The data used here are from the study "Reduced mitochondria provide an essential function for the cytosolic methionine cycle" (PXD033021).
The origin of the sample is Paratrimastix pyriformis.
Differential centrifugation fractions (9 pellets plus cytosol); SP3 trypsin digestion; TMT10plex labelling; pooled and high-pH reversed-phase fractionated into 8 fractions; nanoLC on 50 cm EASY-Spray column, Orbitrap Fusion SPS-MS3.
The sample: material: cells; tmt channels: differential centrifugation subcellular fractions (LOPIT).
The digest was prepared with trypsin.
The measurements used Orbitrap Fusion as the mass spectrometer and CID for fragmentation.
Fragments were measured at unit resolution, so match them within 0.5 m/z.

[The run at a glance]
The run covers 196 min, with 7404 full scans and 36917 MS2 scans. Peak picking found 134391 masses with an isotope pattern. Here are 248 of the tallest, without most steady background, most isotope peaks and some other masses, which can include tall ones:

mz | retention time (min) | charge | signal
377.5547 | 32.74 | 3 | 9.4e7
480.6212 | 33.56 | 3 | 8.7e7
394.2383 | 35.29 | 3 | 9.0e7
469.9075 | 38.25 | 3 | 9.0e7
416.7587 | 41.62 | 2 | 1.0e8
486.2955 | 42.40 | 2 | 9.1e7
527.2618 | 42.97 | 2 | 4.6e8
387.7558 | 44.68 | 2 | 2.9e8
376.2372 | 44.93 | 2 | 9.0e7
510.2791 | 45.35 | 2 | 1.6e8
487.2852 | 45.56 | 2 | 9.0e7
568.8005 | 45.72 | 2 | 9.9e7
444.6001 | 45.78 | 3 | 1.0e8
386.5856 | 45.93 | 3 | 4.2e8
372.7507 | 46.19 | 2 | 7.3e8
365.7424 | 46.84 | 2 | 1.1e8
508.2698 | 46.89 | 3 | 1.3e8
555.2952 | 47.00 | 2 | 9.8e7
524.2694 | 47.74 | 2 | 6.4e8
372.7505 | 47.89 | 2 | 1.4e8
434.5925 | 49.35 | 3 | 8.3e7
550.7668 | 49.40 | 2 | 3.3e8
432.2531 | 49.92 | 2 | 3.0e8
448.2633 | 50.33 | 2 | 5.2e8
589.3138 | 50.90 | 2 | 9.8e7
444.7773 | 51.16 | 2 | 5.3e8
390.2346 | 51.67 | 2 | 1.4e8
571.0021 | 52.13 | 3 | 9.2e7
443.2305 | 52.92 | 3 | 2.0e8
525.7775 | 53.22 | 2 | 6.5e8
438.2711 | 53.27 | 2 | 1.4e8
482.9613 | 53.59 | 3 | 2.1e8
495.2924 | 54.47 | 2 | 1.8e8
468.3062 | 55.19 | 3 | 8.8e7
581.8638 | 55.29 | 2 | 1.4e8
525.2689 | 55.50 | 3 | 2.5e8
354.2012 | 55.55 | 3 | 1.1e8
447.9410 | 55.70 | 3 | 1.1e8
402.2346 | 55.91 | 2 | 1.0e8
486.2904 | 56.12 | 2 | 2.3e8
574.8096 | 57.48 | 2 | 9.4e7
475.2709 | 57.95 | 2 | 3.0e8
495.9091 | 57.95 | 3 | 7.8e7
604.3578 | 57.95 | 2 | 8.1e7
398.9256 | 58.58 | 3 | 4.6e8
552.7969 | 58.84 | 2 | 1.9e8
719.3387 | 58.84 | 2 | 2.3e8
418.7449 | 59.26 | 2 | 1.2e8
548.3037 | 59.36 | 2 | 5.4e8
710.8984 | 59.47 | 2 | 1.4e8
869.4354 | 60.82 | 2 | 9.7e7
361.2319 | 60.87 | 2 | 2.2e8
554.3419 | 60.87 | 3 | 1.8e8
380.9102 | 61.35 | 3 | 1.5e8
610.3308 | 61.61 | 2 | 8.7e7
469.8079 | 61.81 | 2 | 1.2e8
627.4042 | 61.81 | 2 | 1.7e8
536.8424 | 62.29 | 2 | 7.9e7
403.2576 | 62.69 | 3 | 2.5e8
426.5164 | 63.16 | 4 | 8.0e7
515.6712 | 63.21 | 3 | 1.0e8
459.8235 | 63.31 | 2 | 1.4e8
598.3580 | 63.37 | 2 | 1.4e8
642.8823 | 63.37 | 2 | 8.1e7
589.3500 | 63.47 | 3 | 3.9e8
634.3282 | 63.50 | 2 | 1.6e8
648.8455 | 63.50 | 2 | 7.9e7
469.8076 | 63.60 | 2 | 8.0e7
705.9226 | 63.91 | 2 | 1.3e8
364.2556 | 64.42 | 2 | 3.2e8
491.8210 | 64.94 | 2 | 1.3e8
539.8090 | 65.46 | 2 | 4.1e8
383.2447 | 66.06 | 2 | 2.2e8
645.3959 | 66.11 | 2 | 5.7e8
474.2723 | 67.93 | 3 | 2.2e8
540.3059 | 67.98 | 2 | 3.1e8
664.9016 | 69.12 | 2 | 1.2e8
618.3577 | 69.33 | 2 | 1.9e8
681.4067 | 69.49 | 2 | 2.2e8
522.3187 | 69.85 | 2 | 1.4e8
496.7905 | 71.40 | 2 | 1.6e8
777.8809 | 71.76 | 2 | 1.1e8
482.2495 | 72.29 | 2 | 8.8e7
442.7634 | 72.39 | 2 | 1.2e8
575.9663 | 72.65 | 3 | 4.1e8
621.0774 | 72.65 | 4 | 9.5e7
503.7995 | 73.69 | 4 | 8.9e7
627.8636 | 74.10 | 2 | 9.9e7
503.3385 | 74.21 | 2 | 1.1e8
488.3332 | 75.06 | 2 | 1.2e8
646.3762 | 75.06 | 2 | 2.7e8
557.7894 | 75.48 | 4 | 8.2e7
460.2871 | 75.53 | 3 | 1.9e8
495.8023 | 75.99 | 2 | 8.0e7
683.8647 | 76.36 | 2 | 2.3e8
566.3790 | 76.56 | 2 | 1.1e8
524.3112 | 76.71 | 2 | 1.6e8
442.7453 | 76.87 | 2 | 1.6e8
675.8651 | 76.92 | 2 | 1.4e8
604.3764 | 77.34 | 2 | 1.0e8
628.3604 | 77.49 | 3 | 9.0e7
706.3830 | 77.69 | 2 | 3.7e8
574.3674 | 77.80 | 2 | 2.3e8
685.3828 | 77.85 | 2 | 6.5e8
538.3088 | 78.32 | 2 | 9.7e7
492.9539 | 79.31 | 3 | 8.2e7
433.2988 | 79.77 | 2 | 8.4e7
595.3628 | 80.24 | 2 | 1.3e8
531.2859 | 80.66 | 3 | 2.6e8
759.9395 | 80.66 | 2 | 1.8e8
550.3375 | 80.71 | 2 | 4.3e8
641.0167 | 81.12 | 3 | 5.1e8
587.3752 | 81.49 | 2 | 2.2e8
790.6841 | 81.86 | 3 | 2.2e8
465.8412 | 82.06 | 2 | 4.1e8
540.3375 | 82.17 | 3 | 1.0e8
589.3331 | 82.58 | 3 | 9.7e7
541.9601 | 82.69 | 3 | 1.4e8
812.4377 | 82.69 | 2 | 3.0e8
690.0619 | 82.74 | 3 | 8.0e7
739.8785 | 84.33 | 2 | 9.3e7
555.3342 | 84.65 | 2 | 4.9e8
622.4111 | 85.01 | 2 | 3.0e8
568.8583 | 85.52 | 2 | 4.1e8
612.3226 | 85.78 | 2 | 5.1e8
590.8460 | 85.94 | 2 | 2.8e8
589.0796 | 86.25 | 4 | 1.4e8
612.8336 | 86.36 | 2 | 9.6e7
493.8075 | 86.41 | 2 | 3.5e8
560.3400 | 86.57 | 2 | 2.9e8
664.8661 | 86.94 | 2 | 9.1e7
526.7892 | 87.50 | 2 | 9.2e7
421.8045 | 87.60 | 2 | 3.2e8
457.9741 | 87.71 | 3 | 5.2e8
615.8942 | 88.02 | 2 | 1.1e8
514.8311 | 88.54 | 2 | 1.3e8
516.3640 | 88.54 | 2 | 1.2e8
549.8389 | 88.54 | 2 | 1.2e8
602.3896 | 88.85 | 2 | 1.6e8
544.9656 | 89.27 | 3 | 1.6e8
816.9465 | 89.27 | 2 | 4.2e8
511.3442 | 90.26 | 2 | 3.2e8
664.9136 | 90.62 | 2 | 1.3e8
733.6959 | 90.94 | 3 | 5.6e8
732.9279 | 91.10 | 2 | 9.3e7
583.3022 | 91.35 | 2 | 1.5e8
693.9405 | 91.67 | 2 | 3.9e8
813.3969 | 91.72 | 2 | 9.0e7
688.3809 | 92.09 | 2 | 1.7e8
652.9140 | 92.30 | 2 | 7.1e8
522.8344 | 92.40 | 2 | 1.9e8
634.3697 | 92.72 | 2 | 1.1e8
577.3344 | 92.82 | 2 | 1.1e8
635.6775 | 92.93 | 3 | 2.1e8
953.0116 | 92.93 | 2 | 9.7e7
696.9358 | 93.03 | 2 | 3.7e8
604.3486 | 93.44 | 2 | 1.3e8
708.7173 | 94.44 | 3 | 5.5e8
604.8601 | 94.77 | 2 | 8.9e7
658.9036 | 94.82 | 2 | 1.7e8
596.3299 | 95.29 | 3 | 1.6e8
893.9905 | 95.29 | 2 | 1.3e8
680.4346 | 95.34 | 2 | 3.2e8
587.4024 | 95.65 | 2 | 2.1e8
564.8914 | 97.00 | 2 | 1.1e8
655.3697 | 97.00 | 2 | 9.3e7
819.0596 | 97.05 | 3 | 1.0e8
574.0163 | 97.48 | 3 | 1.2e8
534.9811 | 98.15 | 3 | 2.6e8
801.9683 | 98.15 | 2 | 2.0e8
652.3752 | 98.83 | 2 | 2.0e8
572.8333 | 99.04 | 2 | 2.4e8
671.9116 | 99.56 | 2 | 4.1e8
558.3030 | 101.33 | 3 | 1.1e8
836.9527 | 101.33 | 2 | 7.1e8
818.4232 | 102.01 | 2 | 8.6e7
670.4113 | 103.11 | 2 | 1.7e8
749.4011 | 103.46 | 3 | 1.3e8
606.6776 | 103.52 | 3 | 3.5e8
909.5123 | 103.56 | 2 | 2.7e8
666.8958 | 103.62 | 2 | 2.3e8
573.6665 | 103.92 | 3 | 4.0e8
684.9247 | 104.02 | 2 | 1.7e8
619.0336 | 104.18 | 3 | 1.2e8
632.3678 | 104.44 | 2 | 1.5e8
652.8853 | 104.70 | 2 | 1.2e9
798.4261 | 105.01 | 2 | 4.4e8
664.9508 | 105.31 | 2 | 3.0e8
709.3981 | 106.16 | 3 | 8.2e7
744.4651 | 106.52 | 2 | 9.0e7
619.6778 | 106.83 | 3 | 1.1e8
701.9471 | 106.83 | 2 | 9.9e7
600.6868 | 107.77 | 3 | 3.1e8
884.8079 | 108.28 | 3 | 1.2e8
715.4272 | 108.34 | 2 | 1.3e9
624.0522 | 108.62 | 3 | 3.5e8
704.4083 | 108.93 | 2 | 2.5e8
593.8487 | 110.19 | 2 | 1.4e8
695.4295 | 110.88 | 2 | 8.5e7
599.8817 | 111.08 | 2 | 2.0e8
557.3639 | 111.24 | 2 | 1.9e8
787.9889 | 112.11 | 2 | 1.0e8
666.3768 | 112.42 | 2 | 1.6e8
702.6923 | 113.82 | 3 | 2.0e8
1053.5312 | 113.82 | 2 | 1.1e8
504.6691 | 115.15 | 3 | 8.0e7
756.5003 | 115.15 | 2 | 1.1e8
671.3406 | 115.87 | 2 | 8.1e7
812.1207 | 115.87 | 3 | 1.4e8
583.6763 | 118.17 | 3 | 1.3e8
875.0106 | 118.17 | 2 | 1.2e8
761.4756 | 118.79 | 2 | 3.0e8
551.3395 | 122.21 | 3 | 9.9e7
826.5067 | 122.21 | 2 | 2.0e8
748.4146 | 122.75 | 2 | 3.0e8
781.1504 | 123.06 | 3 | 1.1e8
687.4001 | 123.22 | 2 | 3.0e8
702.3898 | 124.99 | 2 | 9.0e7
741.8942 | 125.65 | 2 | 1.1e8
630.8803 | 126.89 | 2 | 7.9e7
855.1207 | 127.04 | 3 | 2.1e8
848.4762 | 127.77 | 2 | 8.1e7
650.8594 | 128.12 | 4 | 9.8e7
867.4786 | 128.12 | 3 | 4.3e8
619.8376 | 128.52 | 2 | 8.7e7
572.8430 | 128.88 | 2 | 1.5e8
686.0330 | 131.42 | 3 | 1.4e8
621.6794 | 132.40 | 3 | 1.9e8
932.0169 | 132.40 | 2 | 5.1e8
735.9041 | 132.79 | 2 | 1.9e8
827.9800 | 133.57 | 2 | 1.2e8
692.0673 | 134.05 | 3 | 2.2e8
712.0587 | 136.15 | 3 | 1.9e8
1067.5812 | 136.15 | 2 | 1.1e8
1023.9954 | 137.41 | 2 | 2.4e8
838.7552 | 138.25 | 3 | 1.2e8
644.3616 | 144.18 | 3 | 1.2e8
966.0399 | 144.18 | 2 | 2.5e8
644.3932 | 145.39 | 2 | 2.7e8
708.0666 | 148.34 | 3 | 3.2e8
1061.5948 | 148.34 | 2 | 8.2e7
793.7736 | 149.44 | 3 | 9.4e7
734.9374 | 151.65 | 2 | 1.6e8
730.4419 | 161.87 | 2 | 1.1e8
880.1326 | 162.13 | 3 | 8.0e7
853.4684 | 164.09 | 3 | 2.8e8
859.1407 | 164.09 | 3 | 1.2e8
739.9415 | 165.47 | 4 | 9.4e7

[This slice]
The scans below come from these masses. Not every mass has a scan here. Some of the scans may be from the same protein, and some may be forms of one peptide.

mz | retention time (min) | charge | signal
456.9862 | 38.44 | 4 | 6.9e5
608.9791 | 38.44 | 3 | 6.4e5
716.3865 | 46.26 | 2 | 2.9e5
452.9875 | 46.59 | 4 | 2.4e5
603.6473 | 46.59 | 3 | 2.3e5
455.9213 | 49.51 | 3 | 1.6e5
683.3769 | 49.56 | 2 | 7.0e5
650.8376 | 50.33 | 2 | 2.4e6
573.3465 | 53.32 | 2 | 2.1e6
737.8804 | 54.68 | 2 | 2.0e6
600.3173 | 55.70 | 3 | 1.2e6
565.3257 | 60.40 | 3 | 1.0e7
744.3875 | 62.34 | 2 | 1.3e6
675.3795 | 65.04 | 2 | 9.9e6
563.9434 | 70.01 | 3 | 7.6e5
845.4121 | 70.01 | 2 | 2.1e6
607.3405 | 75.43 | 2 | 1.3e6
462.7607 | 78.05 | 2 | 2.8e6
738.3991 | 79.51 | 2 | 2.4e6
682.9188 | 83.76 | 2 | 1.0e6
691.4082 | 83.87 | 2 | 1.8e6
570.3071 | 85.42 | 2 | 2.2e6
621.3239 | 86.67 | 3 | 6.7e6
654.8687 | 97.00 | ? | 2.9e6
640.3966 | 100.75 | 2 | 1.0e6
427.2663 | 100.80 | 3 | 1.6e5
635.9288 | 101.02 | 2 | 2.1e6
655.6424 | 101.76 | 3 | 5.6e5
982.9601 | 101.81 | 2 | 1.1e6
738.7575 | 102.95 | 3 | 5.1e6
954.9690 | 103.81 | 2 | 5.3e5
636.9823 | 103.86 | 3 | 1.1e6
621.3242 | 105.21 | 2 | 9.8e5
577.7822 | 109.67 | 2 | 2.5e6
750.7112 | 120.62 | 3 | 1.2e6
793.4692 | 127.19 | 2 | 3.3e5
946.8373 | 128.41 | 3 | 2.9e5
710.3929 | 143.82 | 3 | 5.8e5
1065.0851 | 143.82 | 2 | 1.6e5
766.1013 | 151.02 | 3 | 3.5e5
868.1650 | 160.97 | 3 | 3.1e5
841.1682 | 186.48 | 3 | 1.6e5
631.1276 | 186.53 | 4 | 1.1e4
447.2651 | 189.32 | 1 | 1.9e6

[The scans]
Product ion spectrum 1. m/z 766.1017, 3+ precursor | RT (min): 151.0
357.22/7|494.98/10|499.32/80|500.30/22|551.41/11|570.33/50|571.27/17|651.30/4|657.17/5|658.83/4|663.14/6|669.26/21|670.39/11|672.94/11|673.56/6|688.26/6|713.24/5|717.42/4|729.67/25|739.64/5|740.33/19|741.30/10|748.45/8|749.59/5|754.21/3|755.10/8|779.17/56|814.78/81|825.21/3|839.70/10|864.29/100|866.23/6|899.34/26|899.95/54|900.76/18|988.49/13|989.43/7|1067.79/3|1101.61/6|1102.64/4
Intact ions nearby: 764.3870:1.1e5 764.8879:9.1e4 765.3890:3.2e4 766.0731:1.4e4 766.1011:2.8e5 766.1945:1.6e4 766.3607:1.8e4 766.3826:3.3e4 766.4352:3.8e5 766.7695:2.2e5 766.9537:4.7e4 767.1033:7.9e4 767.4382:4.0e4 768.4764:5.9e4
Top candidate: (+229.16)-ELANPAYIQDLVAVAPNLR
P(correct): 0.99
Annotated peaks:
  494.98 b7^2
  499.32 y4
  500.30 y4+i
  551.41 b8^2
  570.33 y5
  571.27 y5+i
  651.30 y6-H2O
  669.26 y6
  670.39 y6+i
  672.94 b10^2
  729.67 b11^2
  740.33 y7
  741.30 y7+i
  779.17 b12^2
  814.78 b13^2
  839.70 y8
  864.29 b14^2
  899.95 b15^2
  988.49 b7
  989.43 b7+i
  1101.61 b8
  1102.64 b8+i

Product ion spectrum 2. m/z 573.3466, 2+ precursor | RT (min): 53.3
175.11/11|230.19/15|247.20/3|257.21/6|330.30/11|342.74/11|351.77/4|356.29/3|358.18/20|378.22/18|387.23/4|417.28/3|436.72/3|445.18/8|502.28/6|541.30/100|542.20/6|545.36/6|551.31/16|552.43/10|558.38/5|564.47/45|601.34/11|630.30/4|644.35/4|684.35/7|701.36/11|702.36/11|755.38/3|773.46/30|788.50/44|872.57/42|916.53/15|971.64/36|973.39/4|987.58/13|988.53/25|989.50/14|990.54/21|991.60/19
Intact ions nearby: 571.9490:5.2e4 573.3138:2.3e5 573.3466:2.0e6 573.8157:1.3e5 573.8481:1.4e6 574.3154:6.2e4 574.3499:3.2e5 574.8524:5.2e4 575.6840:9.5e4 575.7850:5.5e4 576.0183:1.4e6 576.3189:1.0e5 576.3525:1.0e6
Top candidate: (+229.16)-QSGVTAVVR
P(correct): 0.99
Annotated peaks:
  175.11 y1
  257.21 y2-NH3
  330.30 a1
  356.29 y3-NH3
  358.18 b1
  417.28 a2
  445.18 b2
  502.28 b3
  545.36 y5
  564.47 precursor-H2O^2
  601.34 b4
  644.35 y6
  701.36 y7
  702.36 b5
  755.38 b6-H2O
  773.46 b6
  788.50 y8
  872.57 b7
  971.64 b8

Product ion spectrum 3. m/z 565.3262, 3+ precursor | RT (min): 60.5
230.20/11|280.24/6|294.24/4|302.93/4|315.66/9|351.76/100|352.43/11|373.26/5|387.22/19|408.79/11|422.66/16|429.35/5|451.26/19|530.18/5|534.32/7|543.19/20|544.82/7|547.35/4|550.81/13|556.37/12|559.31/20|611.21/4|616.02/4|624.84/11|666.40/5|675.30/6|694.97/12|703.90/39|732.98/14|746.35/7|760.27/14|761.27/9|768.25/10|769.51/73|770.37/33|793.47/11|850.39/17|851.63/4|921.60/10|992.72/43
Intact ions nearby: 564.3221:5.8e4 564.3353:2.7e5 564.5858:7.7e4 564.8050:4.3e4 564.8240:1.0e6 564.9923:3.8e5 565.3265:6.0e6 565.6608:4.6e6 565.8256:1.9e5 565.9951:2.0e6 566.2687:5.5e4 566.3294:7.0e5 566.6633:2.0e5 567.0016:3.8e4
Top candidate: (+229.16)-K(+229.16)DAAGPSYTGLR
P(correct): 0.99
Annotated peaks:
  294.24 b1^2
  351.76 b2^2
  387.22 b3^2
  429.35 y4-NH3
  451.26 b5^2
  534.32 b7-H2O^2
  543.19 b7^2
  616.02 b8-H2O^2
  624.84 b8^2
  666.40 b9-H2O^2
  675.30 b9^2
  694.97 b10-H2O^2
  703.90 b10^2
  793.47 y7
  850.39 y8
  921.60 y9
  992.72 y10

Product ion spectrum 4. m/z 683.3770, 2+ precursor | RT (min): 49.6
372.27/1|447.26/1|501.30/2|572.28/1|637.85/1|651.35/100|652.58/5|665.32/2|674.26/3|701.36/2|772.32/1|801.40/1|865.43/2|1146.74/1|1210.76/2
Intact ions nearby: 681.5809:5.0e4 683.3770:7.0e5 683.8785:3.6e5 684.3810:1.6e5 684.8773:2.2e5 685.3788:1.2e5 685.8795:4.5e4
Top candidate: (+229.16)-AAEAEAM(+15.99)AK(+229.16)
P(correct): 0.90
Annotated peaks:
  372.27 b2
  447.26 y2
  501.30 b3
  572.28 b4
  665.32 y4
  674.26 precursor-H2O^2
  701.36 b5
  772.32 b6

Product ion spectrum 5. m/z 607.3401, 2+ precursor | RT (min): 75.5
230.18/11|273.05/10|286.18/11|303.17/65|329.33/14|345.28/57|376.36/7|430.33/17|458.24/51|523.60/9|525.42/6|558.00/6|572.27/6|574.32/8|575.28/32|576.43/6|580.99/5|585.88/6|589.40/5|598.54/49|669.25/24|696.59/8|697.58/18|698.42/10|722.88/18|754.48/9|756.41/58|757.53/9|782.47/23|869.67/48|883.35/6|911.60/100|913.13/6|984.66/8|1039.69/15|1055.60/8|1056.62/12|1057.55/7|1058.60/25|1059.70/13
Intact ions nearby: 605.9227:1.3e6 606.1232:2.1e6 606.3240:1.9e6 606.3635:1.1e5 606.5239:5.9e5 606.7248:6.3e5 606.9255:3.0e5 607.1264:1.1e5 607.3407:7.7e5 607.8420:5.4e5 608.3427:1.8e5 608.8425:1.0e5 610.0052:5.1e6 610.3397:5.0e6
Top candidate: (+229.16)-DIPNLEQR
P(correct): 0.99
Annotated peaks:
  273.05 y4^2
  286.18 y2-NH3
  303.17 y2
  345.28 b1
  430.33 a2
  458.24 b2
  598.54 precursor-H2O^2
  669.25 b4
  754.48 a5
  756.41 y6
  757.53 y6+i
  782.47 b5
  869.67 y7
  911.60 b6
  1039.69 b7

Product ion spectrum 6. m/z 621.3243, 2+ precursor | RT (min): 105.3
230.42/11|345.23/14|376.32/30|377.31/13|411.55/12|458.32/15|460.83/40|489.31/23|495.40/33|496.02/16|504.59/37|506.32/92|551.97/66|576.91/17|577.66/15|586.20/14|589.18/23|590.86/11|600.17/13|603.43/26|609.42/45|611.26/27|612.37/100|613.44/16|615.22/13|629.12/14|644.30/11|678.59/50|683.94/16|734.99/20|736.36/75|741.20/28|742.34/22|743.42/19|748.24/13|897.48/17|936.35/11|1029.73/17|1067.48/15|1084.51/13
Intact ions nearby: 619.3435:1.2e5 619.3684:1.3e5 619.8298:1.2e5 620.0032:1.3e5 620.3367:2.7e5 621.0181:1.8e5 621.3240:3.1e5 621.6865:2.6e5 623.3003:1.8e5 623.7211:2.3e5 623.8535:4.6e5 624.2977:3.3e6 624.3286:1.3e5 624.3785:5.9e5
Top candidate: (+229.16)-DLYDSLMR
P(correct): 0.75
Annotated peaks:
  345.23 b1
  458.32 b2
  489.31 y4-NH3
  506.32 y4
  603.43 b3-H2O
  612.37 precursor-H2O^2
  736.36 b4
  897.48 y7
  936.35 b6
  1067.48 b7

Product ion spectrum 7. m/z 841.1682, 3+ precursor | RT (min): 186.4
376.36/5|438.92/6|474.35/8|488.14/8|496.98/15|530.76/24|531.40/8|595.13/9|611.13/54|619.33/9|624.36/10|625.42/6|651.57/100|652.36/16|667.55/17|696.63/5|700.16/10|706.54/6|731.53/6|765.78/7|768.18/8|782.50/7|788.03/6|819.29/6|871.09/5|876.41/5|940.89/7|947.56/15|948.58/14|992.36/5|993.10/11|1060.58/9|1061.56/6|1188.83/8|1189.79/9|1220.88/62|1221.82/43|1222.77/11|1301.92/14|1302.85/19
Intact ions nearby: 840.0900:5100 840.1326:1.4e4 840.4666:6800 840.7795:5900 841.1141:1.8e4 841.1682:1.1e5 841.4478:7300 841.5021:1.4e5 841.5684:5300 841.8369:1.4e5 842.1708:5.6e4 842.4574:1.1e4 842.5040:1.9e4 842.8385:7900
Top candidate: (+229.16)-YLLSIGALQLPMPLSAFTK(+229.16)
P(correct): 0.99
Annotated peaks:
  376.36 y1
  496.98 y7^2
  595.13 b9^2
  611.13 y9^2
  619.33 b3
  624.36 y3
  651.57 b10^2
  667.55 y10^2
  700.16 b11^2
  706.54 b4
  731.53 y11^2
  765.78 b12^2
  782.50 y5
  788.03 y12^2
  876.41 b6
  947.56 b7
  1060.58 b8
  1061.56 b8+i
  1188.83 b9
  1220.88 y9
  1221.82 y9+i
  1301.92 b10

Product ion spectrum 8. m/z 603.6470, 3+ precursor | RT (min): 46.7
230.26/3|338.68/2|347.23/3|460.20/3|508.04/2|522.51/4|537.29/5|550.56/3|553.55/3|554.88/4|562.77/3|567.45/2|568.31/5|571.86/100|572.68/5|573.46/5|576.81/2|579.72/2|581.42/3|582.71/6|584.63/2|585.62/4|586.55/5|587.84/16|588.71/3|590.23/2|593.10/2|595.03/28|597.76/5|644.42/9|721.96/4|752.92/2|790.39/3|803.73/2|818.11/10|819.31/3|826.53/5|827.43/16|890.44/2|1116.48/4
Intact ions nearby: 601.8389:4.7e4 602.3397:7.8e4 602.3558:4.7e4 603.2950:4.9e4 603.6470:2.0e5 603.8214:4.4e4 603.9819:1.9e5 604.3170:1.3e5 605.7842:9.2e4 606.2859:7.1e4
Top candidate: (+229.16)-HLGRPEAPAESMER
P(correct): 0.99
Annotated peaks:
  347.23 b4^2
  460.20 b6^2
  537.29 b3
  579.72 b9^2
  644.42 b10^2
  721.96 y13^2
  790.39 b5
  818.11 b13^2
  890.44 y8
  1116.48 y10

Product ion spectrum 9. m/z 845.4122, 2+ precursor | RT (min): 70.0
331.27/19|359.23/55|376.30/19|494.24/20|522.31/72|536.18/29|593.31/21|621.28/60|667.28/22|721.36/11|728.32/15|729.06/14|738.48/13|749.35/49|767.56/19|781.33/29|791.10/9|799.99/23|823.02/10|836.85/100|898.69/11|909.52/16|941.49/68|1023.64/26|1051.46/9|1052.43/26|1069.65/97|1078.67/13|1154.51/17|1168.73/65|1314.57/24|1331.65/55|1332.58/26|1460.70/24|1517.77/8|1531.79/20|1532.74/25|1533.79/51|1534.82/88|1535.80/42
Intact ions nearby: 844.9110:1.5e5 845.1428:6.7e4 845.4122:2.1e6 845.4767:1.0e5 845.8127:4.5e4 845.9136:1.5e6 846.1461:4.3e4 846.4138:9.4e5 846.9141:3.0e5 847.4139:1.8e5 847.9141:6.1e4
Top candidate: (+229.16)-EYVQC(+57.02)NMC(+57.02)K(+229.16)
P(correct): 0.99
Annotated peaks:
  331.27 a1
  359.23 b1
  376.30 y1
  494.24 a2
  522.31 b2
  536.18 y2
  593.31 a3
  621.28 b3
  667.28 y3
  721.36 a4
  749.35 b4
  781.33 y4
  836.85 precursor-H2O^2
  909.52 b5
  941.49 y5
  1023.64 b6
  1051.46 y6-H2O
  1052.43 y6-NH3
  1069.65 y6
  1154.51 b7
  1168.73 y7
  1314.57 b8
  1331.65 y8
  1332.58 y8+i

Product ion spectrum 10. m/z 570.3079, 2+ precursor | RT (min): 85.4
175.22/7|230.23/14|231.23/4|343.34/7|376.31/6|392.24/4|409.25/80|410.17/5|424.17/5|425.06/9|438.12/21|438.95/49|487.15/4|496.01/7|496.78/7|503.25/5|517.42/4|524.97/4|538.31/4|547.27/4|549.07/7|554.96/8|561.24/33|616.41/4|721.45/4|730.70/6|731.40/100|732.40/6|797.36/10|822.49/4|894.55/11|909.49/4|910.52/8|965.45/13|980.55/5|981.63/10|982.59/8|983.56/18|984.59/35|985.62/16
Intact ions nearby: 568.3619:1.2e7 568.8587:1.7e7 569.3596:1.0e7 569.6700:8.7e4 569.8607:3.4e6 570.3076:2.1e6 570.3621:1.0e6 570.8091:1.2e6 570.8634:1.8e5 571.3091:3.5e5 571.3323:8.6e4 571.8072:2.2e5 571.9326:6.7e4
Top candidate: (+229.16)-LC(+57.02)LDYAR
P(correct): 0.98
Annotated peaks:
  175.22 y1
  343.34 b1
  392.24 y3-NH3
  409.25 y3
  410.17 y3+i
  503.25 b2
  561.24 precursor-H2O^2
  616.41 b3
  731.40 b4
  732.40 b4+i
  797.36 y6
  894.55 b5
  965.45 b6

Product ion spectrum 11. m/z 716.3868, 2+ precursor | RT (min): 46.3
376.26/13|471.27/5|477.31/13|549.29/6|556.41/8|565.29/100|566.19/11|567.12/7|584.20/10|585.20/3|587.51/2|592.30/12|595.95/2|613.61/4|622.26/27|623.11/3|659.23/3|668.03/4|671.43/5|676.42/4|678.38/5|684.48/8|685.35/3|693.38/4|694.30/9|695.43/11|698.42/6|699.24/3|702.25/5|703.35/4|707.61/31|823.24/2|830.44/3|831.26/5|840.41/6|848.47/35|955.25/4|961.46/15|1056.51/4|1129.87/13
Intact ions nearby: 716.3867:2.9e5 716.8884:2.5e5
Top candidate: TSNPALQQDTK(+229.16)
P(correct): 0.99
Annotated peaks:
  376.26 y1
  471.27 b5
  477.31 y2
  565.29 y8^2
  584.20 b6
  585.20 b6+i
  592.30 y3
  622.26 y9^2
  694.30 b7-H2O
  695.43 b7-NH3
  707.61 precursor-H2O^2
  830.44 y5-H2O
  840.41 b8
  848.47 y5
  961.46 y6
  1056.51 b10

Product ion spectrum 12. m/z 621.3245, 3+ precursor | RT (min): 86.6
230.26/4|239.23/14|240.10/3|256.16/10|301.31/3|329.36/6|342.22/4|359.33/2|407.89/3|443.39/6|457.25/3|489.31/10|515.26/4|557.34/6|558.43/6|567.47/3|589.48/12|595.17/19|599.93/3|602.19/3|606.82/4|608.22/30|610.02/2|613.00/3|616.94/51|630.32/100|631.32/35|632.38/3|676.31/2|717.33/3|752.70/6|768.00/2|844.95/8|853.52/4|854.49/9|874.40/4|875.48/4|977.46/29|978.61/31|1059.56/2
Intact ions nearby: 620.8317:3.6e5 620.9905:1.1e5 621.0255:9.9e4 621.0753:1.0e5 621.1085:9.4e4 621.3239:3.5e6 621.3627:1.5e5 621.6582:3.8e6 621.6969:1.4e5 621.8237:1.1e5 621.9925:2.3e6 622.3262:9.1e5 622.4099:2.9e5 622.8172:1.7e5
Top candidate: (+229.16)-VWDVRPYC(+57.02)PTPSR
P(correct): 0.99
Annotated peaks:
  301.31 a1
  329.36 b1
  342.22 y3-NH3
  489.31 y8^2
  515.26 b2
  557.34 y5
  567.47 y9^2
  608.22 y10-NH3^2 or y10-H2O^2
  616.94 y10^2
  630.32 b3
  631.32 b3+i
  717.33 y6
  977.46 y8

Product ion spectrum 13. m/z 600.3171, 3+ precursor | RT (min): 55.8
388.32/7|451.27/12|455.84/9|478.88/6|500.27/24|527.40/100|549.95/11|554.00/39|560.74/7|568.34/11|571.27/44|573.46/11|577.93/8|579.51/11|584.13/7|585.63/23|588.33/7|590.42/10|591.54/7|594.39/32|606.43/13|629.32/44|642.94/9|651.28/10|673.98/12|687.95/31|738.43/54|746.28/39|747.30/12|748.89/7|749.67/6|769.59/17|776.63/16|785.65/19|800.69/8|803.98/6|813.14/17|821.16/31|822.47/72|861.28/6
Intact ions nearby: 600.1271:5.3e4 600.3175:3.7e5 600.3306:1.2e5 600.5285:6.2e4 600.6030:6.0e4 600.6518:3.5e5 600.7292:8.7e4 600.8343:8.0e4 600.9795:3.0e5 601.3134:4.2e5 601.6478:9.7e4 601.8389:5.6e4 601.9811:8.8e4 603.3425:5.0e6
Top candidate: no confident match

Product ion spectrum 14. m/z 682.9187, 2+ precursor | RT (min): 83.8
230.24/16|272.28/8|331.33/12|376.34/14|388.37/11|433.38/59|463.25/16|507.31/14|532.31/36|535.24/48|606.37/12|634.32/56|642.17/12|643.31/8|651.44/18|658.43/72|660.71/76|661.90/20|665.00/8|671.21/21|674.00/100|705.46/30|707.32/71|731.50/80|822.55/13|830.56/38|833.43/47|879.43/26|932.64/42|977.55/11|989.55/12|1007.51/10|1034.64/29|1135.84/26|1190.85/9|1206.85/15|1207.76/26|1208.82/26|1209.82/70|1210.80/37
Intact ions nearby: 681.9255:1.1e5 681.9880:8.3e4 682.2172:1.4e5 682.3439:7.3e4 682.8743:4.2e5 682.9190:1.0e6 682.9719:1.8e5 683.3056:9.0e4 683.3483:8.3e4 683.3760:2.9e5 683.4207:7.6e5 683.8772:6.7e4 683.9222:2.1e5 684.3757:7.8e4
Top candidate: (+229.16)-TGFVAQVGK(+229.16)
P(correct): 0.99
Annotated peaks:
  331.33 b1
  376.34 y1
  388.37 b2
  433.38 y2
  507.31 a3
  532.31 y3
  535.24 b3
  606.37 a4
  634.32 b4
  660.71 y4
  661.90 y4+i
  674.00 precursor-H2O^2
  705.46 b5
  731.50 y5
  830.56 y6
  833.43 b6
  932.64 b7
  977.55 y7
  989.55 b8
  1034.64 y8

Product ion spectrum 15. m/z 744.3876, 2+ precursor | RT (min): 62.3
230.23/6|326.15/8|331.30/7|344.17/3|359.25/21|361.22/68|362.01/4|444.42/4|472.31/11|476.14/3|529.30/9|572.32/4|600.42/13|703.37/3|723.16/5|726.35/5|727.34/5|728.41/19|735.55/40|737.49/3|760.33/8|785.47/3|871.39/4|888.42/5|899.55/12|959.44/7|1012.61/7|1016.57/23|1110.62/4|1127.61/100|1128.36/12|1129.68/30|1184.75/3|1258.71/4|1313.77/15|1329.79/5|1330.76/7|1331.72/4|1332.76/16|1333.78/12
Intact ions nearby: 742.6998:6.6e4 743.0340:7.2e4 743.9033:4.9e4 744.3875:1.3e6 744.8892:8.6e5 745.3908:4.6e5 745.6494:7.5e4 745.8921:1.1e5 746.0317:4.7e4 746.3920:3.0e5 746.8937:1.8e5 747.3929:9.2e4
Top candidate: (+229.16)-ELGAQGNLDGER
P(correct): 0.99
Annotated peaks:
  331.30 a1
  344.17 y3-NH3
  359.25 b1
  361.22 y3
  444.42 a2
  472.31 b2
  476.14 y4
  529.30 b3
  600.42 b4
  703.37 y6
  728.41 b5
  735.55 precursor-H2O^2
  760.33 y7
  785.47 b6
  871.39 y8-NH3
  888.42 y8
  899.55 b7
  959.44 y9
  1012.61 b8
  1016.57 y10
  1110.62 b9-NH3
  1127.61 b9
  1129.68 y11
  1184.75 b10
  1313.77 b11

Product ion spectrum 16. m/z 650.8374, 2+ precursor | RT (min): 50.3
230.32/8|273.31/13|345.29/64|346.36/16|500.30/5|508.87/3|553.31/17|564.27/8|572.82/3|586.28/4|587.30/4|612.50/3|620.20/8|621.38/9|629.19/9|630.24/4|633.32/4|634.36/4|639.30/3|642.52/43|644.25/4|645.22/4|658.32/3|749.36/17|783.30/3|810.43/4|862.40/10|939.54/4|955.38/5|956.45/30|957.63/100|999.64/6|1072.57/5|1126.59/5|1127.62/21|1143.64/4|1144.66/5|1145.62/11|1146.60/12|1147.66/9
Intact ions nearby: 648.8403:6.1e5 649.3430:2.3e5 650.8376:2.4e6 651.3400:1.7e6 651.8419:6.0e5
Top candidate: (+229.16)-DPGSAPTVGDR
P(correct): 0.40
Annotated peaks:
  345.29 b1
  586.28 b4
  639.30 b5-H2O
  644.25 y6
  939.54 y10-NH3
  956.45 y10
  1126.59 b10

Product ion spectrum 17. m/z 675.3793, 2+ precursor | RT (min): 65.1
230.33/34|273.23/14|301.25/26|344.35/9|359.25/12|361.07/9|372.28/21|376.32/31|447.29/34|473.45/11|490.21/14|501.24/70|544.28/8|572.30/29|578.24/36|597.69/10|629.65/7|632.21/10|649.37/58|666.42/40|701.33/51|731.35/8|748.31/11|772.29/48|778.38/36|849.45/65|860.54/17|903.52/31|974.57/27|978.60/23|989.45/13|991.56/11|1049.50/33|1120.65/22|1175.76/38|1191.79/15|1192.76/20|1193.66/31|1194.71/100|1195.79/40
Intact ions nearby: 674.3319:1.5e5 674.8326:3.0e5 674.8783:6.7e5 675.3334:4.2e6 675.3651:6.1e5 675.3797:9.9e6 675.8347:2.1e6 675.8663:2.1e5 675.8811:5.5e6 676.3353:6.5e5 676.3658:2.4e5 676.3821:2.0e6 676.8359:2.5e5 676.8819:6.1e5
Against scan 4, this peptide measures about 16.00 Da lighter. The peaks in common include that scan's b2, b3, b4, b5, b6 and y2. Moved by the same mass: that scan's y4 to 649.37.
Top candidate: (+229.16)-AAEAEAMAK(+229.16)
P(correct): 0.99
Annotated peaks:
  273.23 a1
  301.25 b1
  344.35 a2
  359.25 y1-NH3
  372.28 b2
  376.32 y1
  447.29 y2
  490.21 y7^2
  501.24 b3
  544.28 a4
  572.30 b4
  578.24 y3
  649.37 y4
  666.42 precursor-H2O^2
  701.33 b5
  772.29 b6
  778.38 y5
  849.45 y6
  903.52 b7
  974.57 b8
  978.60 y7
  1049.50 y8

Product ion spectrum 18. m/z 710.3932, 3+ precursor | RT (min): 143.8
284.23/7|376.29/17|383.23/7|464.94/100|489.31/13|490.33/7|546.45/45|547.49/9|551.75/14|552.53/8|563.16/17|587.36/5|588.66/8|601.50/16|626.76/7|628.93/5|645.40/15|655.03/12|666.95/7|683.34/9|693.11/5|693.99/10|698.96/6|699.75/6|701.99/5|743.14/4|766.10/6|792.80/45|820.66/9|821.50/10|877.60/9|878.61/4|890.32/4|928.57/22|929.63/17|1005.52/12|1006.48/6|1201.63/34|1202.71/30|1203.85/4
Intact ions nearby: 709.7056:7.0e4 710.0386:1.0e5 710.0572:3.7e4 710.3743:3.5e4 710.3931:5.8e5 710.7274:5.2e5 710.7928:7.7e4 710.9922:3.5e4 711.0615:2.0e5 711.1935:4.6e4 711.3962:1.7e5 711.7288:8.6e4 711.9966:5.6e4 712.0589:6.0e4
Top candidate: (+229.16)-VC(+57.02)NTWDPVPWVGIK(+229.16)
P(correct): 0.99
Annotated peaks:
  376.29 y1
  464.94 y6^2
  489.31 b2 or y2
  546.45 y3
  547.49 y3+i
  551.75 b7^2
  563.16 y8^2
  601.50 b8^2
  645.40 y4
  743.14 b10^2
  792.80 b11^2
  877.60 b13^2
  890.32 b5
  928.57 y6
  1005.52 b6
  1006.48 b6+i
  1201.63 b8
  1202.71 b8+i

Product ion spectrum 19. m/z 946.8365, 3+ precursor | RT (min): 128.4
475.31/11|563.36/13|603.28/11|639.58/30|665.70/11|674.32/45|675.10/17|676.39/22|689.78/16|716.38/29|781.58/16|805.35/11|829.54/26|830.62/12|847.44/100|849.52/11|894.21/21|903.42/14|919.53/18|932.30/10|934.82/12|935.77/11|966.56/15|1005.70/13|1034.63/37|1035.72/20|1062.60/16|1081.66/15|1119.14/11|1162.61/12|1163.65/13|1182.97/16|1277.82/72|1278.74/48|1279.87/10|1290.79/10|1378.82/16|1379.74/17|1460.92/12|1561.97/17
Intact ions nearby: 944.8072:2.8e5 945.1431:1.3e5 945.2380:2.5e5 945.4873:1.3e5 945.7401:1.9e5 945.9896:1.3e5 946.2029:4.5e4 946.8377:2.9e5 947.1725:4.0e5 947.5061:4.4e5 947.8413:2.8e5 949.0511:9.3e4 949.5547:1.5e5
Top candidate: (+229.16)-FSVLNEDQQGLTPVDHLLQTQAR
P(correct): 0.99
Annotated peaks:
  475.31 y4
  563.36 b3
  603.28 y5
  639.58 y11^2
  674.32 b10^2
  676.39 b4
  689.78 y12^2
  716.38 y6
  781.58 b12^2
  829.54 y7
  830.62 y7+i
  894.21 y16-H2O^2
  903.42 y16^2
  919.53 b6
  966.56 y8
  1005.70 b16^2
  1034.63 b7
  1035.72 b7+i
  1081.66 y9
  1162.61 b8
  1163.65 y10-NH3
  1182.97 b19^2
  1277.82 y11
  1278.74 y11+i
  1290.79 b9
  1378.82 y12
  1460.92 b11
  1561.97 b12

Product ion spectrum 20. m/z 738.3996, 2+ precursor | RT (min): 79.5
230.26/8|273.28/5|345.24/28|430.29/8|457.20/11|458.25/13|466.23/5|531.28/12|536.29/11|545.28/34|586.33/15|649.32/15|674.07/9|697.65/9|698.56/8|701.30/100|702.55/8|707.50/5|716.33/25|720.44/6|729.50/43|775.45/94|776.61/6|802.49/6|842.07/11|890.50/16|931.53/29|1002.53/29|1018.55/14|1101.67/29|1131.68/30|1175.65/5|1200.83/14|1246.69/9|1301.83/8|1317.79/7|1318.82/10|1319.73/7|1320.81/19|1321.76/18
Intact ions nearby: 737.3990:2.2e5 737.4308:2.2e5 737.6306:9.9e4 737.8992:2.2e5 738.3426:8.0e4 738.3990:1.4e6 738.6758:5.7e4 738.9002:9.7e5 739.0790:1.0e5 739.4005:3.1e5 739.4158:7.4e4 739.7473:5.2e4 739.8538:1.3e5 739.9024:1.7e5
Top candidate: (+229.16)-DLQDTEAVVTR
P(correct): 0.99
Annotated peaks:
  273.28 y5^2
  345.24 b1
  430.29 a2
  458.25 b2
  545.28 y5
  586.33 b3
  701.30 b4
  729.50 precursor-H2O^2
  775.45 y7
  776.61 y7+i
  802.49 b5
  890.50 y8
  931.53 b6
  1002.53 b7
  1018.55 y9
  1101.67 b8
  1131.68 y10
  1301.83 b10

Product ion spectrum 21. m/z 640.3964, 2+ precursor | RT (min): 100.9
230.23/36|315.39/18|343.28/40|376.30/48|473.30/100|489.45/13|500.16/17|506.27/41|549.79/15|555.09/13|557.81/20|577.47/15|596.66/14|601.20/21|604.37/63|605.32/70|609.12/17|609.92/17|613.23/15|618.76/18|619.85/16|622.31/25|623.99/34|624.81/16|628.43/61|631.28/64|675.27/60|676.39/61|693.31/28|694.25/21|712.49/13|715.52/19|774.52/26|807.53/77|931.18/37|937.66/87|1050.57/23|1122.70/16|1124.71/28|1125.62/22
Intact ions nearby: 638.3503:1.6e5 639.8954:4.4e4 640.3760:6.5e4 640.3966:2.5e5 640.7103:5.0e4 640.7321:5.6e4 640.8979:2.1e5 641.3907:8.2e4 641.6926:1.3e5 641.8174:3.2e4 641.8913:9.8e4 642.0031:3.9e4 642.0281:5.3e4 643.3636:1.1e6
Top candidate: (+229.16)-IYVAMPK(+229.16)
P(correct): 0.99
Annotated peaks:
  315.39 a1
  343.28 b1
  376.30 y1
  473.30 y2
  506.27 b2
  577.47 a3
  604.37 y3
  605.32 b3
  631.28 precursor-H2O^2
  675.27 y4
  676.39 b4
  774.52 y5
  807.53 b5
  937.66 y6

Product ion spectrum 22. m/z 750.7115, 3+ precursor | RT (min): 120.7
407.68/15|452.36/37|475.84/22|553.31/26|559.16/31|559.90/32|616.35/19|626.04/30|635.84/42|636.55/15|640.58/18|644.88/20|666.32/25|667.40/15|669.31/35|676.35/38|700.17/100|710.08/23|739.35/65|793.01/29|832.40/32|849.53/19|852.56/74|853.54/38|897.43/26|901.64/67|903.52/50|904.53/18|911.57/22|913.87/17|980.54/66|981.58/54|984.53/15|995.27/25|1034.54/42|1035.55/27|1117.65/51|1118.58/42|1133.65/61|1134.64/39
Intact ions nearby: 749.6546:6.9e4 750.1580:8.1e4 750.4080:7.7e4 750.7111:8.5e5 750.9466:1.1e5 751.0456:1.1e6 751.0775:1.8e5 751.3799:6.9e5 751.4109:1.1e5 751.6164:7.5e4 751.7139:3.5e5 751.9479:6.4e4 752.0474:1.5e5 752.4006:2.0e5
Top candidate: (+229.16)-DASISEAMVHQWIQYSR
P(correct): 0.99
Annotated peaks:
  553.31 y4
  559.16 y8^2
  616.35 b4
  635.84 b10^2
  666.32 y5
  667.40 y5+i
  700.17 b11^2
  710.08 y11^2
  793.01 b12^2
  832.40 b6
  849.53 b13^2
  852.56 y6
  853.54 y6+i
  903.52 b7
  904.53 b7+i
  913.87 b14^2
  980.54 y7
  995.27 b15^2
  1034.54 b8
  1035.55 b8+i
  1117.65 y8
  1118.58 y8+i
  1133.65 b9
  1134.64 b9+i

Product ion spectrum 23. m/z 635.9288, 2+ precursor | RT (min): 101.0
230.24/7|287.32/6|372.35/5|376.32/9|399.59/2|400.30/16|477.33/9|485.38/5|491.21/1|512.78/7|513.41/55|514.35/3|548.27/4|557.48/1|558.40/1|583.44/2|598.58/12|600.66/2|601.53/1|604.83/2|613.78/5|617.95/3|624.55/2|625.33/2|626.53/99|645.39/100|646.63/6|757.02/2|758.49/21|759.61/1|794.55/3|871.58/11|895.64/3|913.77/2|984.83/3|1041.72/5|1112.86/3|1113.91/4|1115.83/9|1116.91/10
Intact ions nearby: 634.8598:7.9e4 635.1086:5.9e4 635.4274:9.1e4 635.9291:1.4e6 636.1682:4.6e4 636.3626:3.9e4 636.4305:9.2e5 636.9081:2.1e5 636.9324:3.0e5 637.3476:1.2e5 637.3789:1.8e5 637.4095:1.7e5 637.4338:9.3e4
Top candidate: (+229.16)-GLLIPATK(+229.16)
P(correct): 0.99
Annotated peaks:
  287.32 b1
  372.35 a2
  376.32 y1
  400.30 b2
  477.33 y2
  485.38 a3
  513.41 b3
  514.35 b3+i
  548.27 y3
  626.53 b4
  645.39 y4
  758.49 y5
  759.61 y5+i
  794.55 b6
  871.58 y6
  895.64 b7
  984.83 y7

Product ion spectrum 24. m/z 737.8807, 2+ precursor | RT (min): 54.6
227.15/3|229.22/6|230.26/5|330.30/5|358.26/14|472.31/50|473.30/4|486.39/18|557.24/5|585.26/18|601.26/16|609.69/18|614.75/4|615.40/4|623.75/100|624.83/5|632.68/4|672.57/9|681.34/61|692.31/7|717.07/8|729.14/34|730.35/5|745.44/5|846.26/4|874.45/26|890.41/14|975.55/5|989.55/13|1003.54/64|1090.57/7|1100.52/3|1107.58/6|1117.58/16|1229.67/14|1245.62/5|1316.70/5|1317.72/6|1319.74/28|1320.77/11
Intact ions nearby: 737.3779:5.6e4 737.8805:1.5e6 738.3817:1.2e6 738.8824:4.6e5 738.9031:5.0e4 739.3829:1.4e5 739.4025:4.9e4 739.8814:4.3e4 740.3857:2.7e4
Top candidate: (+229.16)-QQVC(+57.02)EESRPL
P(correct): 0.99
Annotated peaks:
  229.22 y2
  330.30 a1
  358.26 b1
  472.31 y4
  473.30 y4+i
  486.39 b2
  585.26 b3
  601.26 y5
  623.75 b8^2
  672.57 b9^2
  729.14 precursor-H2O^2
  745.44 b4
  874.45 b5
  890.41 y7
  975.55 a6
  989.55 y8
  1003.54 b6
  1090.57 b7
  1100.52 y9-NH3
  1117.58 y9
  1229.67 b8-NH3

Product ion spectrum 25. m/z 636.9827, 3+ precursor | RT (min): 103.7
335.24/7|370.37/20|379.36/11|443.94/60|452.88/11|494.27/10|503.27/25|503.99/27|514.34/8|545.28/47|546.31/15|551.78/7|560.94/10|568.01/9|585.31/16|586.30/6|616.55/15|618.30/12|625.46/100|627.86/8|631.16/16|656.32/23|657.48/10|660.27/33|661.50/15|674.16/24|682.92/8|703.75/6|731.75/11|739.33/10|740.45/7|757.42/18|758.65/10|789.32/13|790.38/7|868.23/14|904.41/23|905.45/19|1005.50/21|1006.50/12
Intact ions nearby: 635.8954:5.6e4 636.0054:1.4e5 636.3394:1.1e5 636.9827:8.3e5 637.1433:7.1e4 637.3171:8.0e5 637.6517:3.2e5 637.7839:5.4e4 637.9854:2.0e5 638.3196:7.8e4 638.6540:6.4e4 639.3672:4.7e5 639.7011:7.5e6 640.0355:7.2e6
Top candidate: (+229.16)-AAAAAATFTDEDPLC(+57.02)R
P(correct): 0.99
Annotated peaks:
  335.24 y2
  443.94 b8-H2O^2
  452.88 b8^2 or y7^2
  494.27 b9-H2O^2 or y8-H2O^2
  503.27 y8^2 or b9^2
  514.34 b4
  545.28 y4
  546.31 y4+i
  551.78 b10-H2O^2
  560.94 b10^2
  585.31 b5
  586.30 b5+i
  618.30 y10-H2O^2
  625.46 b11^2
  631.16 precursor-H2O^3
  656.32 b6
  657.48 b6+i
  660.27 y5
  682.92 b12^2
  739.33 b7-H2O
  757.42 b7
  789.32 y6
  790.38 y6+i
  904.41 y7 or b8
  1005.50 b9
  1006.50 b9+i

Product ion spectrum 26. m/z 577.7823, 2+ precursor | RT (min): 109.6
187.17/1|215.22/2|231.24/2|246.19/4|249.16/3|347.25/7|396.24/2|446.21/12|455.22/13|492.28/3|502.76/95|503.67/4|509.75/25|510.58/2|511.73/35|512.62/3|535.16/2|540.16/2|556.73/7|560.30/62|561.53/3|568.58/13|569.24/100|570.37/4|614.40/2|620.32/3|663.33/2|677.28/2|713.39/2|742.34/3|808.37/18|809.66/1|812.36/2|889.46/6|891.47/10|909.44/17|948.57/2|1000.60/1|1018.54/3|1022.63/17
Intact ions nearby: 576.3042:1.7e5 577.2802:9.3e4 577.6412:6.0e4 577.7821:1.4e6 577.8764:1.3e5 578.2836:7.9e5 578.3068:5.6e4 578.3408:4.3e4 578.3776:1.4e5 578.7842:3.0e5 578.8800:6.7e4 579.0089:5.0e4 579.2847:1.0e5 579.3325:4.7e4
Top candidate: (+229.16)-MMQGMTLN
P(correct): 0.99
Annotated peaks:
  246.19 y2
  347.25 y3
  492.28 b2
  569.24 precursor-H2O^2
  620.32 b3
  663.33 y6
  808.37 b5
  891.47 b6-H2O
  909.44 b6
  1022.63 b7

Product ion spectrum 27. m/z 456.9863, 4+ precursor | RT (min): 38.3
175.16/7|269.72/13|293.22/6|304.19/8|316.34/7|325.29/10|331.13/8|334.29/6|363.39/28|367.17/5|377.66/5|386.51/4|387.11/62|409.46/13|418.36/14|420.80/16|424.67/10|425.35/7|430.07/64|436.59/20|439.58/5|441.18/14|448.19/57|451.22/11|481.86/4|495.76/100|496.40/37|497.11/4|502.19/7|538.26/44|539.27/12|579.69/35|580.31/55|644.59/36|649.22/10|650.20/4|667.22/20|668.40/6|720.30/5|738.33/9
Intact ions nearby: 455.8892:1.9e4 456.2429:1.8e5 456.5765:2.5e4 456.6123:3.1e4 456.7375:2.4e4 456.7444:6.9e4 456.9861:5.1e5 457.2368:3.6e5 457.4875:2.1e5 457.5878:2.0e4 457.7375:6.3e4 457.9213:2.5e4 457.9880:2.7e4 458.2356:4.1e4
Top candidate: (+229.16)-HLGRPEAPAESM(+15.99)ER
P(correct): 0.99
Annotated peaks:
  175.16 y1
  304.19 y2
  331.13 b7^3
  334.29 y5^2
  363.39 b8^3
  367.17 b1
  387.11 b9^3
  418.36 y7^2
  430.07 b10^3
  451.22 y3
  495.76 b7^2
  538.26 y4
  539.27 y4+i
  580.31 b9^2
  644.59 b10^2
  649.22 y5-H2O
  650.20 y5-H2O+i
  667.22 y5
  668.40 y5+i
  720.30 y6-H2O
  738.33 y6

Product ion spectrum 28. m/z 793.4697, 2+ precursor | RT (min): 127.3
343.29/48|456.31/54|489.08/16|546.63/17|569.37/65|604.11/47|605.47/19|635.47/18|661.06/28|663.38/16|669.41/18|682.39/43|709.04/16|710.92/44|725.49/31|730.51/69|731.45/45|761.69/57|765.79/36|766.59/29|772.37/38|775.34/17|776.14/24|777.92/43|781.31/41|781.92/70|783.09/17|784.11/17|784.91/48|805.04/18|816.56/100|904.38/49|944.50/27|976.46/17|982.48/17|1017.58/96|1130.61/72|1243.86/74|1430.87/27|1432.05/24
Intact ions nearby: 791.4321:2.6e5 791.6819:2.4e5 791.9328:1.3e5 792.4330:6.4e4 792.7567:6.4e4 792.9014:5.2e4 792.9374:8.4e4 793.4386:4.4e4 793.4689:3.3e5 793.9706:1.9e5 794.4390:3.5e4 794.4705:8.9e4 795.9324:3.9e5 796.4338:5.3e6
Top candidate: (+229.16)-LLIIVNANEMAR
P(correct): 0.90
Annotated peaks:
  343.29 b1
  456.31 b2
  489.08 y4-NH3
  569.37 b3
  682.39 b4
  904.38 y8
  1017.58 y9
  1130.61 y10
  1243.86 y11

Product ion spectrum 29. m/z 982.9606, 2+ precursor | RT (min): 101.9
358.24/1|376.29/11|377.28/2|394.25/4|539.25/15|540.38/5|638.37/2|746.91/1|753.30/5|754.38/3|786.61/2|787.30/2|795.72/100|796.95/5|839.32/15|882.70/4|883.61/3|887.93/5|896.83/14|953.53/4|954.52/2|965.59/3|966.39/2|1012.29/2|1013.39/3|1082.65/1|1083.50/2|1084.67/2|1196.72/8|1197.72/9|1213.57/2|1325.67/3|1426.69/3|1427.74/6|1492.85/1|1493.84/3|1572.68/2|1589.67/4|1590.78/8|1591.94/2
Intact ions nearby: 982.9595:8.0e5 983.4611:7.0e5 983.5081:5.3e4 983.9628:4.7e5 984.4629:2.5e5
Top candidate: (+42.01)-MDSPPAQNEAEDVYK(+229.16)
P(correct): 0.99
Annotated peaks:
  376.29 y1 or b3
  539.25 y2
  540.38 y2+i
  638.37 y3
  753.30 y4
  754.38 y4+i
  795.72 y12^2
  839.32 y13^2
  882.70 y5
  883.61 y5+i
  896.83 y14^2
  953.53 y6
  954.52 y6+i
  1012.29 b9
  1082.65 y7
  1083.50 b10
  1196.72 y8
  1426.69 b13
  1492.85 y11
  1589.67 b14

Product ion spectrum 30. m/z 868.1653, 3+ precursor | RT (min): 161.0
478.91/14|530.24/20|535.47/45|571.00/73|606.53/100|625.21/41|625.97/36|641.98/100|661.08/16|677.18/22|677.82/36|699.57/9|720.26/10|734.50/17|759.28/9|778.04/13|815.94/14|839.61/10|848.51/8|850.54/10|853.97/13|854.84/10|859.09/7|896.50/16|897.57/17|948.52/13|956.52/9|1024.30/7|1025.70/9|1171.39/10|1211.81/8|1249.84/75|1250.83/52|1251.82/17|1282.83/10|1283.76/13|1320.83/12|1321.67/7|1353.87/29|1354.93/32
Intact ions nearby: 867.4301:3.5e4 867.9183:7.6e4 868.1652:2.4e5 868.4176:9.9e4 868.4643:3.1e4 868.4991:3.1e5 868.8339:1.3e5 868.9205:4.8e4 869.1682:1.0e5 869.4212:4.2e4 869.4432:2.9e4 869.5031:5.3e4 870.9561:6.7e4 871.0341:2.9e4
Top candidate: (+229.16)-LAEGVEQLAAAAPQQGPLVELLR
P(correct): 0.90
Annotated peaks:
  530.24 y4
  535.47 b8^2
  571.00 b9^2
  606.53 b10^2
  625.21 y11^2
  641.98 b11^2
  661.08 y12^2
  677.82 b12^2
  699.57 b5
  839.61 y7
  853.97 b15^2
  896.50 y8
  956.52 b7
  1211.81 b10
  1249.84 y11
  1250.83 y11+i
  1282.83 b11
  1320.83 y12
  1321.67 y12+i
  1353.87 b12

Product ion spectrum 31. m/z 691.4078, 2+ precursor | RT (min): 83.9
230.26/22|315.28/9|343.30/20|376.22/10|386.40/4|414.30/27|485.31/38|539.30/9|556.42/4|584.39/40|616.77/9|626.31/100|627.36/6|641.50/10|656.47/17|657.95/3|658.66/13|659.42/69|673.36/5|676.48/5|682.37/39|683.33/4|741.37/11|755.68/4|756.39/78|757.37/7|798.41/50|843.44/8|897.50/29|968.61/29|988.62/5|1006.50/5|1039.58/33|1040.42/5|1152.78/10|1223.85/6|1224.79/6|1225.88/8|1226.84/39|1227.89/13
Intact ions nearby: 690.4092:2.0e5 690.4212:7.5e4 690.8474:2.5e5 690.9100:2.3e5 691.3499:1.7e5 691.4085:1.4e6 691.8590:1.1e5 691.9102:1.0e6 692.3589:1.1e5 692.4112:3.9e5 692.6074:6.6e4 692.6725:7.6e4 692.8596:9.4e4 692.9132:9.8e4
Top candidate: (+229.16)-LAAVGDSYK(+229.16)
P(correct): 0.99
Annotated peaks:
  315.28 a1
  343.30 b1
  376.22 y1
  386.40 a2
  414.30 b2
  485.31 b3
  539.30 y2
  556.42 a4
  584.39 b4
  626.31 y3
  627.36 y3+i
  641.50 b5
  682.37 precursor-H2O^2
  741.37 y4
  756.39 b6
  757.37 b6+i
  798.41 y5
  843.44 b7
  897.50 y6
  968.61 y7
  988.62 b8-H2O
  1006.50 b8
  1039.58 y8
  1040.42 y8+i

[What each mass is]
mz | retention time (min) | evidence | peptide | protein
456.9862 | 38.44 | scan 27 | (+229.16)-HLGRPEAPAESM(+15.99)ER | Ankyrin repeat protein (A0ABQ8U654)
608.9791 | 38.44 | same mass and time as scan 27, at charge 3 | (+229.16)-HLGRPEAPAESM(+15.99)ER | Ankyrin repeat protein (A0ABQ8U654)
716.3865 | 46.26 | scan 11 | TSNPALQQDTK(+229.16) | Eukaryotic translation initiation factor 2 subunit beta (A0ABQ8URW9)
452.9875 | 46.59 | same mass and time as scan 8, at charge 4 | (+229.16)-HLGRPEAPAESMER | Ankyrin repeat protein (A0ABQ8U654)
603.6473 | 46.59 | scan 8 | (+229.16)-HLGRPEAPAESMER | Ankyrin repeat protein (A0ABQ8U654)
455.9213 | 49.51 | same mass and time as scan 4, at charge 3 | (+229.16)-AAEAEAM(+15.99)AK(+229.16) | Ankyrin repeat protein (A0ABQ8U654)
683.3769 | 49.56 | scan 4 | (+229.16)-AAEAEAM(+15.99)AK(+229.16) | Ankyrin repeat protein (A0ABQ8U654)
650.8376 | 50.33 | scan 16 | (+229.16)-DPGSAPTVGDR (only a guess) | DNA polymerase (A0ABQ8UT51), if the peptide is right
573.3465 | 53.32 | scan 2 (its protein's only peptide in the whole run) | (+229.16)-QSGVTAVVR | protein-tyrosine-phosphatase (A0ABQ8UNW3) (rests on one peptide)
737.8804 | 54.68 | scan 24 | (+229.16)-QQVC(+57.02)EESRPL | Ankyrin repeat protein (A0ABQ8U654)
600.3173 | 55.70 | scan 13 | not assigned | -
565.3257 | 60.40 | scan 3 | (+229.16)-K(+229.16)DAAGPSYTGLR | Ankyrin repeat protein (A0ABQ8U654)
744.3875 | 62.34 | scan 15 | (+229.16)-ELGAQGNLDGER | Eukaryotic translation initiation factor 2 subunit beta (A0ABQ8URW9)
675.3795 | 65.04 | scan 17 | (+229.16)-AAEAEAMAK(+229.16) | Ankyrin repeat protein (A0ABQ8U654)
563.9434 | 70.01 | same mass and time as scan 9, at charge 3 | (+229.16)-EYVQC(+57.02)NMC(+57.02)K(+229.16) | Eukaryotic translation initiation factor 2 subunit beta (A0ABQ8URW9)
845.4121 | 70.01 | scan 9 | (+229.16)-EYVQC(+57.02)NMC(+57.02)K(+229.16) | Eukaryotic translation initiation factor 2 subunit beta (A0ABQ8URW9)
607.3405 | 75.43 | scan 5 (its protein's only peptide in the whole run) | (+229.16)-DIPNLEQR | Disheveled-associated activator of morphogenesis 1 (A0ABQ8U8J3) (rests on one peptide)
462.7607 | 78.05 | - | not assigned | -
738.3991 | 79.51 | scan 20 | (+229.16)-DLQDTEAVVTR | DNA polymerase (A0ABQ8UT51)
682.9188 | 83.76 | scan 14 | (+229.16)-TGFVAQVGK(+229.16) | Eukaryotic translation initiation factor 2 subunit beta (A0ABQ8URW9)
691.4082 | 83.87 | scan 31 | (+229.16)-LAAVGDSYK(+229.16) | Ankyrin repeat protein (A0ABQ8U654)
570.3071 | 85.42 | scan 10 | (+229.16)-LC(+57.02)LDYAR | Ankyrin repeat protein (A0ABQ8U654)
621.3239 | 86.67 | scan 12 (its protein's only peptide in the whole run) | (+229.16)-VWDVRPYC(+57.02)PTPSR | Pre-mRNA-splicing factor cwf17 (A0ABQ8UST0) (rests on one peptide)
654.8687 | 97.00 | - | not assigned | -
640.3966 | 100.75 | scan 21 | (+229.16)-IYVAMPK(+229.16) | DNA polymerase (A0ABQ8UT51)
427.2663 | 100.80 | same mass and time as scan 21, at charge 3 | (+229.16)-IYVAMPK(+229.16) | DNA polymerase (A0ABQ8UT51)
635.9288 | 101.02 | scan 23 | (+229.16)-GLLIPATK(+229.16) | DNA polymerase (A0ABQ8UT51)
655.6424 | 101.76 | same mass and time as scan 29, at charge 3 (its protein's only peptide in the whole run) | (+42.01)-MDSPPAQNEAEDVYK(+229.16) | Lightoid family protein (A0ABQ8UUV2) (rests on one peptide)
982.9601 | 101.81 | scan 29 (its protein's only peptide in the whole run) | (+42.01)-MDSPPAQNEAEDVYK(+229.16) | Lightoid family protein (A0ABQ8UUV2) (rests on one peptide)
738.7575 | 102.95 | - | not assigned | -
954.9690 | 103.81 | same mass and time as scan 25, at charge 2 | (+229.16)-AAAAAATFTDEDPLC(+57.02)R | Ankyrin repeat protein (A0ABQ8U654)
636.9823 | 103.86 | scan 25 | (+229.16)-AAAAAATFTDEDPLC(+57.02)R | Ankyrin repeat protein (A0ABQ8U654)
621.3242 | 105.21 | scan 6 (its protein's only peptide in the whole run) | (+229.16)-DLYDSLMR (uncertain) | Autophagy-related protein 16 domain-containing protein (A0ABQ8UU22), if the peptide is right (rests on one peptide)
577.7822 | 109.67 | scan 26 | (+229.16)-MMQGMTLN | Ankyrin repeat protein (A0ABQ8U654)
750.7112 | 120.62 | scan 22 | (+229.16)-DASISEAMVHQWIQYSR | Ankyrin repeat protein (A0ABQ8U654)
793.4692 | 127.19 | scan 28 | (+229.16)-LLIIVNANEMAR | DNA polymerase (A0ABQ8UT51)
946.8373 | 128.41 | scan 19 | (+229.16)-FSVLNEDQQGLTPVDHLLQTQAR | Ankyrin repeat protein (A0ABQ8U654)
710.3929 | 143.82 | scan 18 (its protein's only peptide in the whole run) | (+229.16)-VC(+57.02)NTWDPVPWVGIK(+229.16) | Fungal lipase-type domain-containing protein (A0ABQ8UEZ0) (rests on one peptide)
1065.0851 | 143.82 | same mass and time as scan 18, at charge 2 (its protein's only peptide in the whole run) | (+229.16)-VC(+57.02)NTWDPVPWVGIK(+229.16) | Fungal lipase-type domain-containing protein (A0ABQ8UEZ0) (rests on one peptide)
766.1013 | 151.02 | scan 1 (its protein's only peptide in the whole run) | (+229.16)-ELANPAYIQDLVAVAPNLR | F-box domain-containing protein (A0ABQ8UPY0) (rests on one peptide)
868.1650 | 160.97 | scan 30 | (+229.16)-LAEGVEQLAAAAPQQGPLVELLR | Non-specific serine/threonine protein kinase (A0ABQ8UMX0)
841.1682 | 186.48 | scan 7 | (+229.16)-YLLSIGALQLPMPLSAFTK(+229.16) | Ankyrin repeat protein (A0ABQ8U654)
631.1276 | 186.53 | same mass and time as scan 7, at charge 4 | (+229.16)-YLLSIGALQLPMPLSAFTK(+229.16) | Ankyrin repeat protein (A0ABQ8U654)
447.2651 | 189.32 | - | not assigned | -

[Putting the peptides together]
- Scans 3, 4, 7, 8, 10, 17, 19, 22, 24, 25, 26, 27 and 31: 11 peptides of Ankyrin repeat protein (PAPYR_10338, A0ABQ8U654). These scans cover residues 1466-1484, 1492-1503, 1527-1534, 1602-1615, 1618-1626, 1671-1693, 1793-1802, 1993-2008, 2015-2040 and 2098-2104 of its 2194 residues.
- Scans 9, 11, 14 and 15: 4 peptides of Eukaryotic translation initiation factor 2 subunit beta (PAPYR_1563, A0ABQ8URW9). These scans cover residues 84-94, 135-146, 169-177 and 209-217 of its 224 residues.
- Scans 20, 21, 23 and 28: 4 peptides of DNA polymerase (PAPYR_2300, A0ABQ8UT51). These scans cover residues 158-164, 505-516, 545-552 and 1188-1198 of its 1203 residues. Scan 16 may belong here too.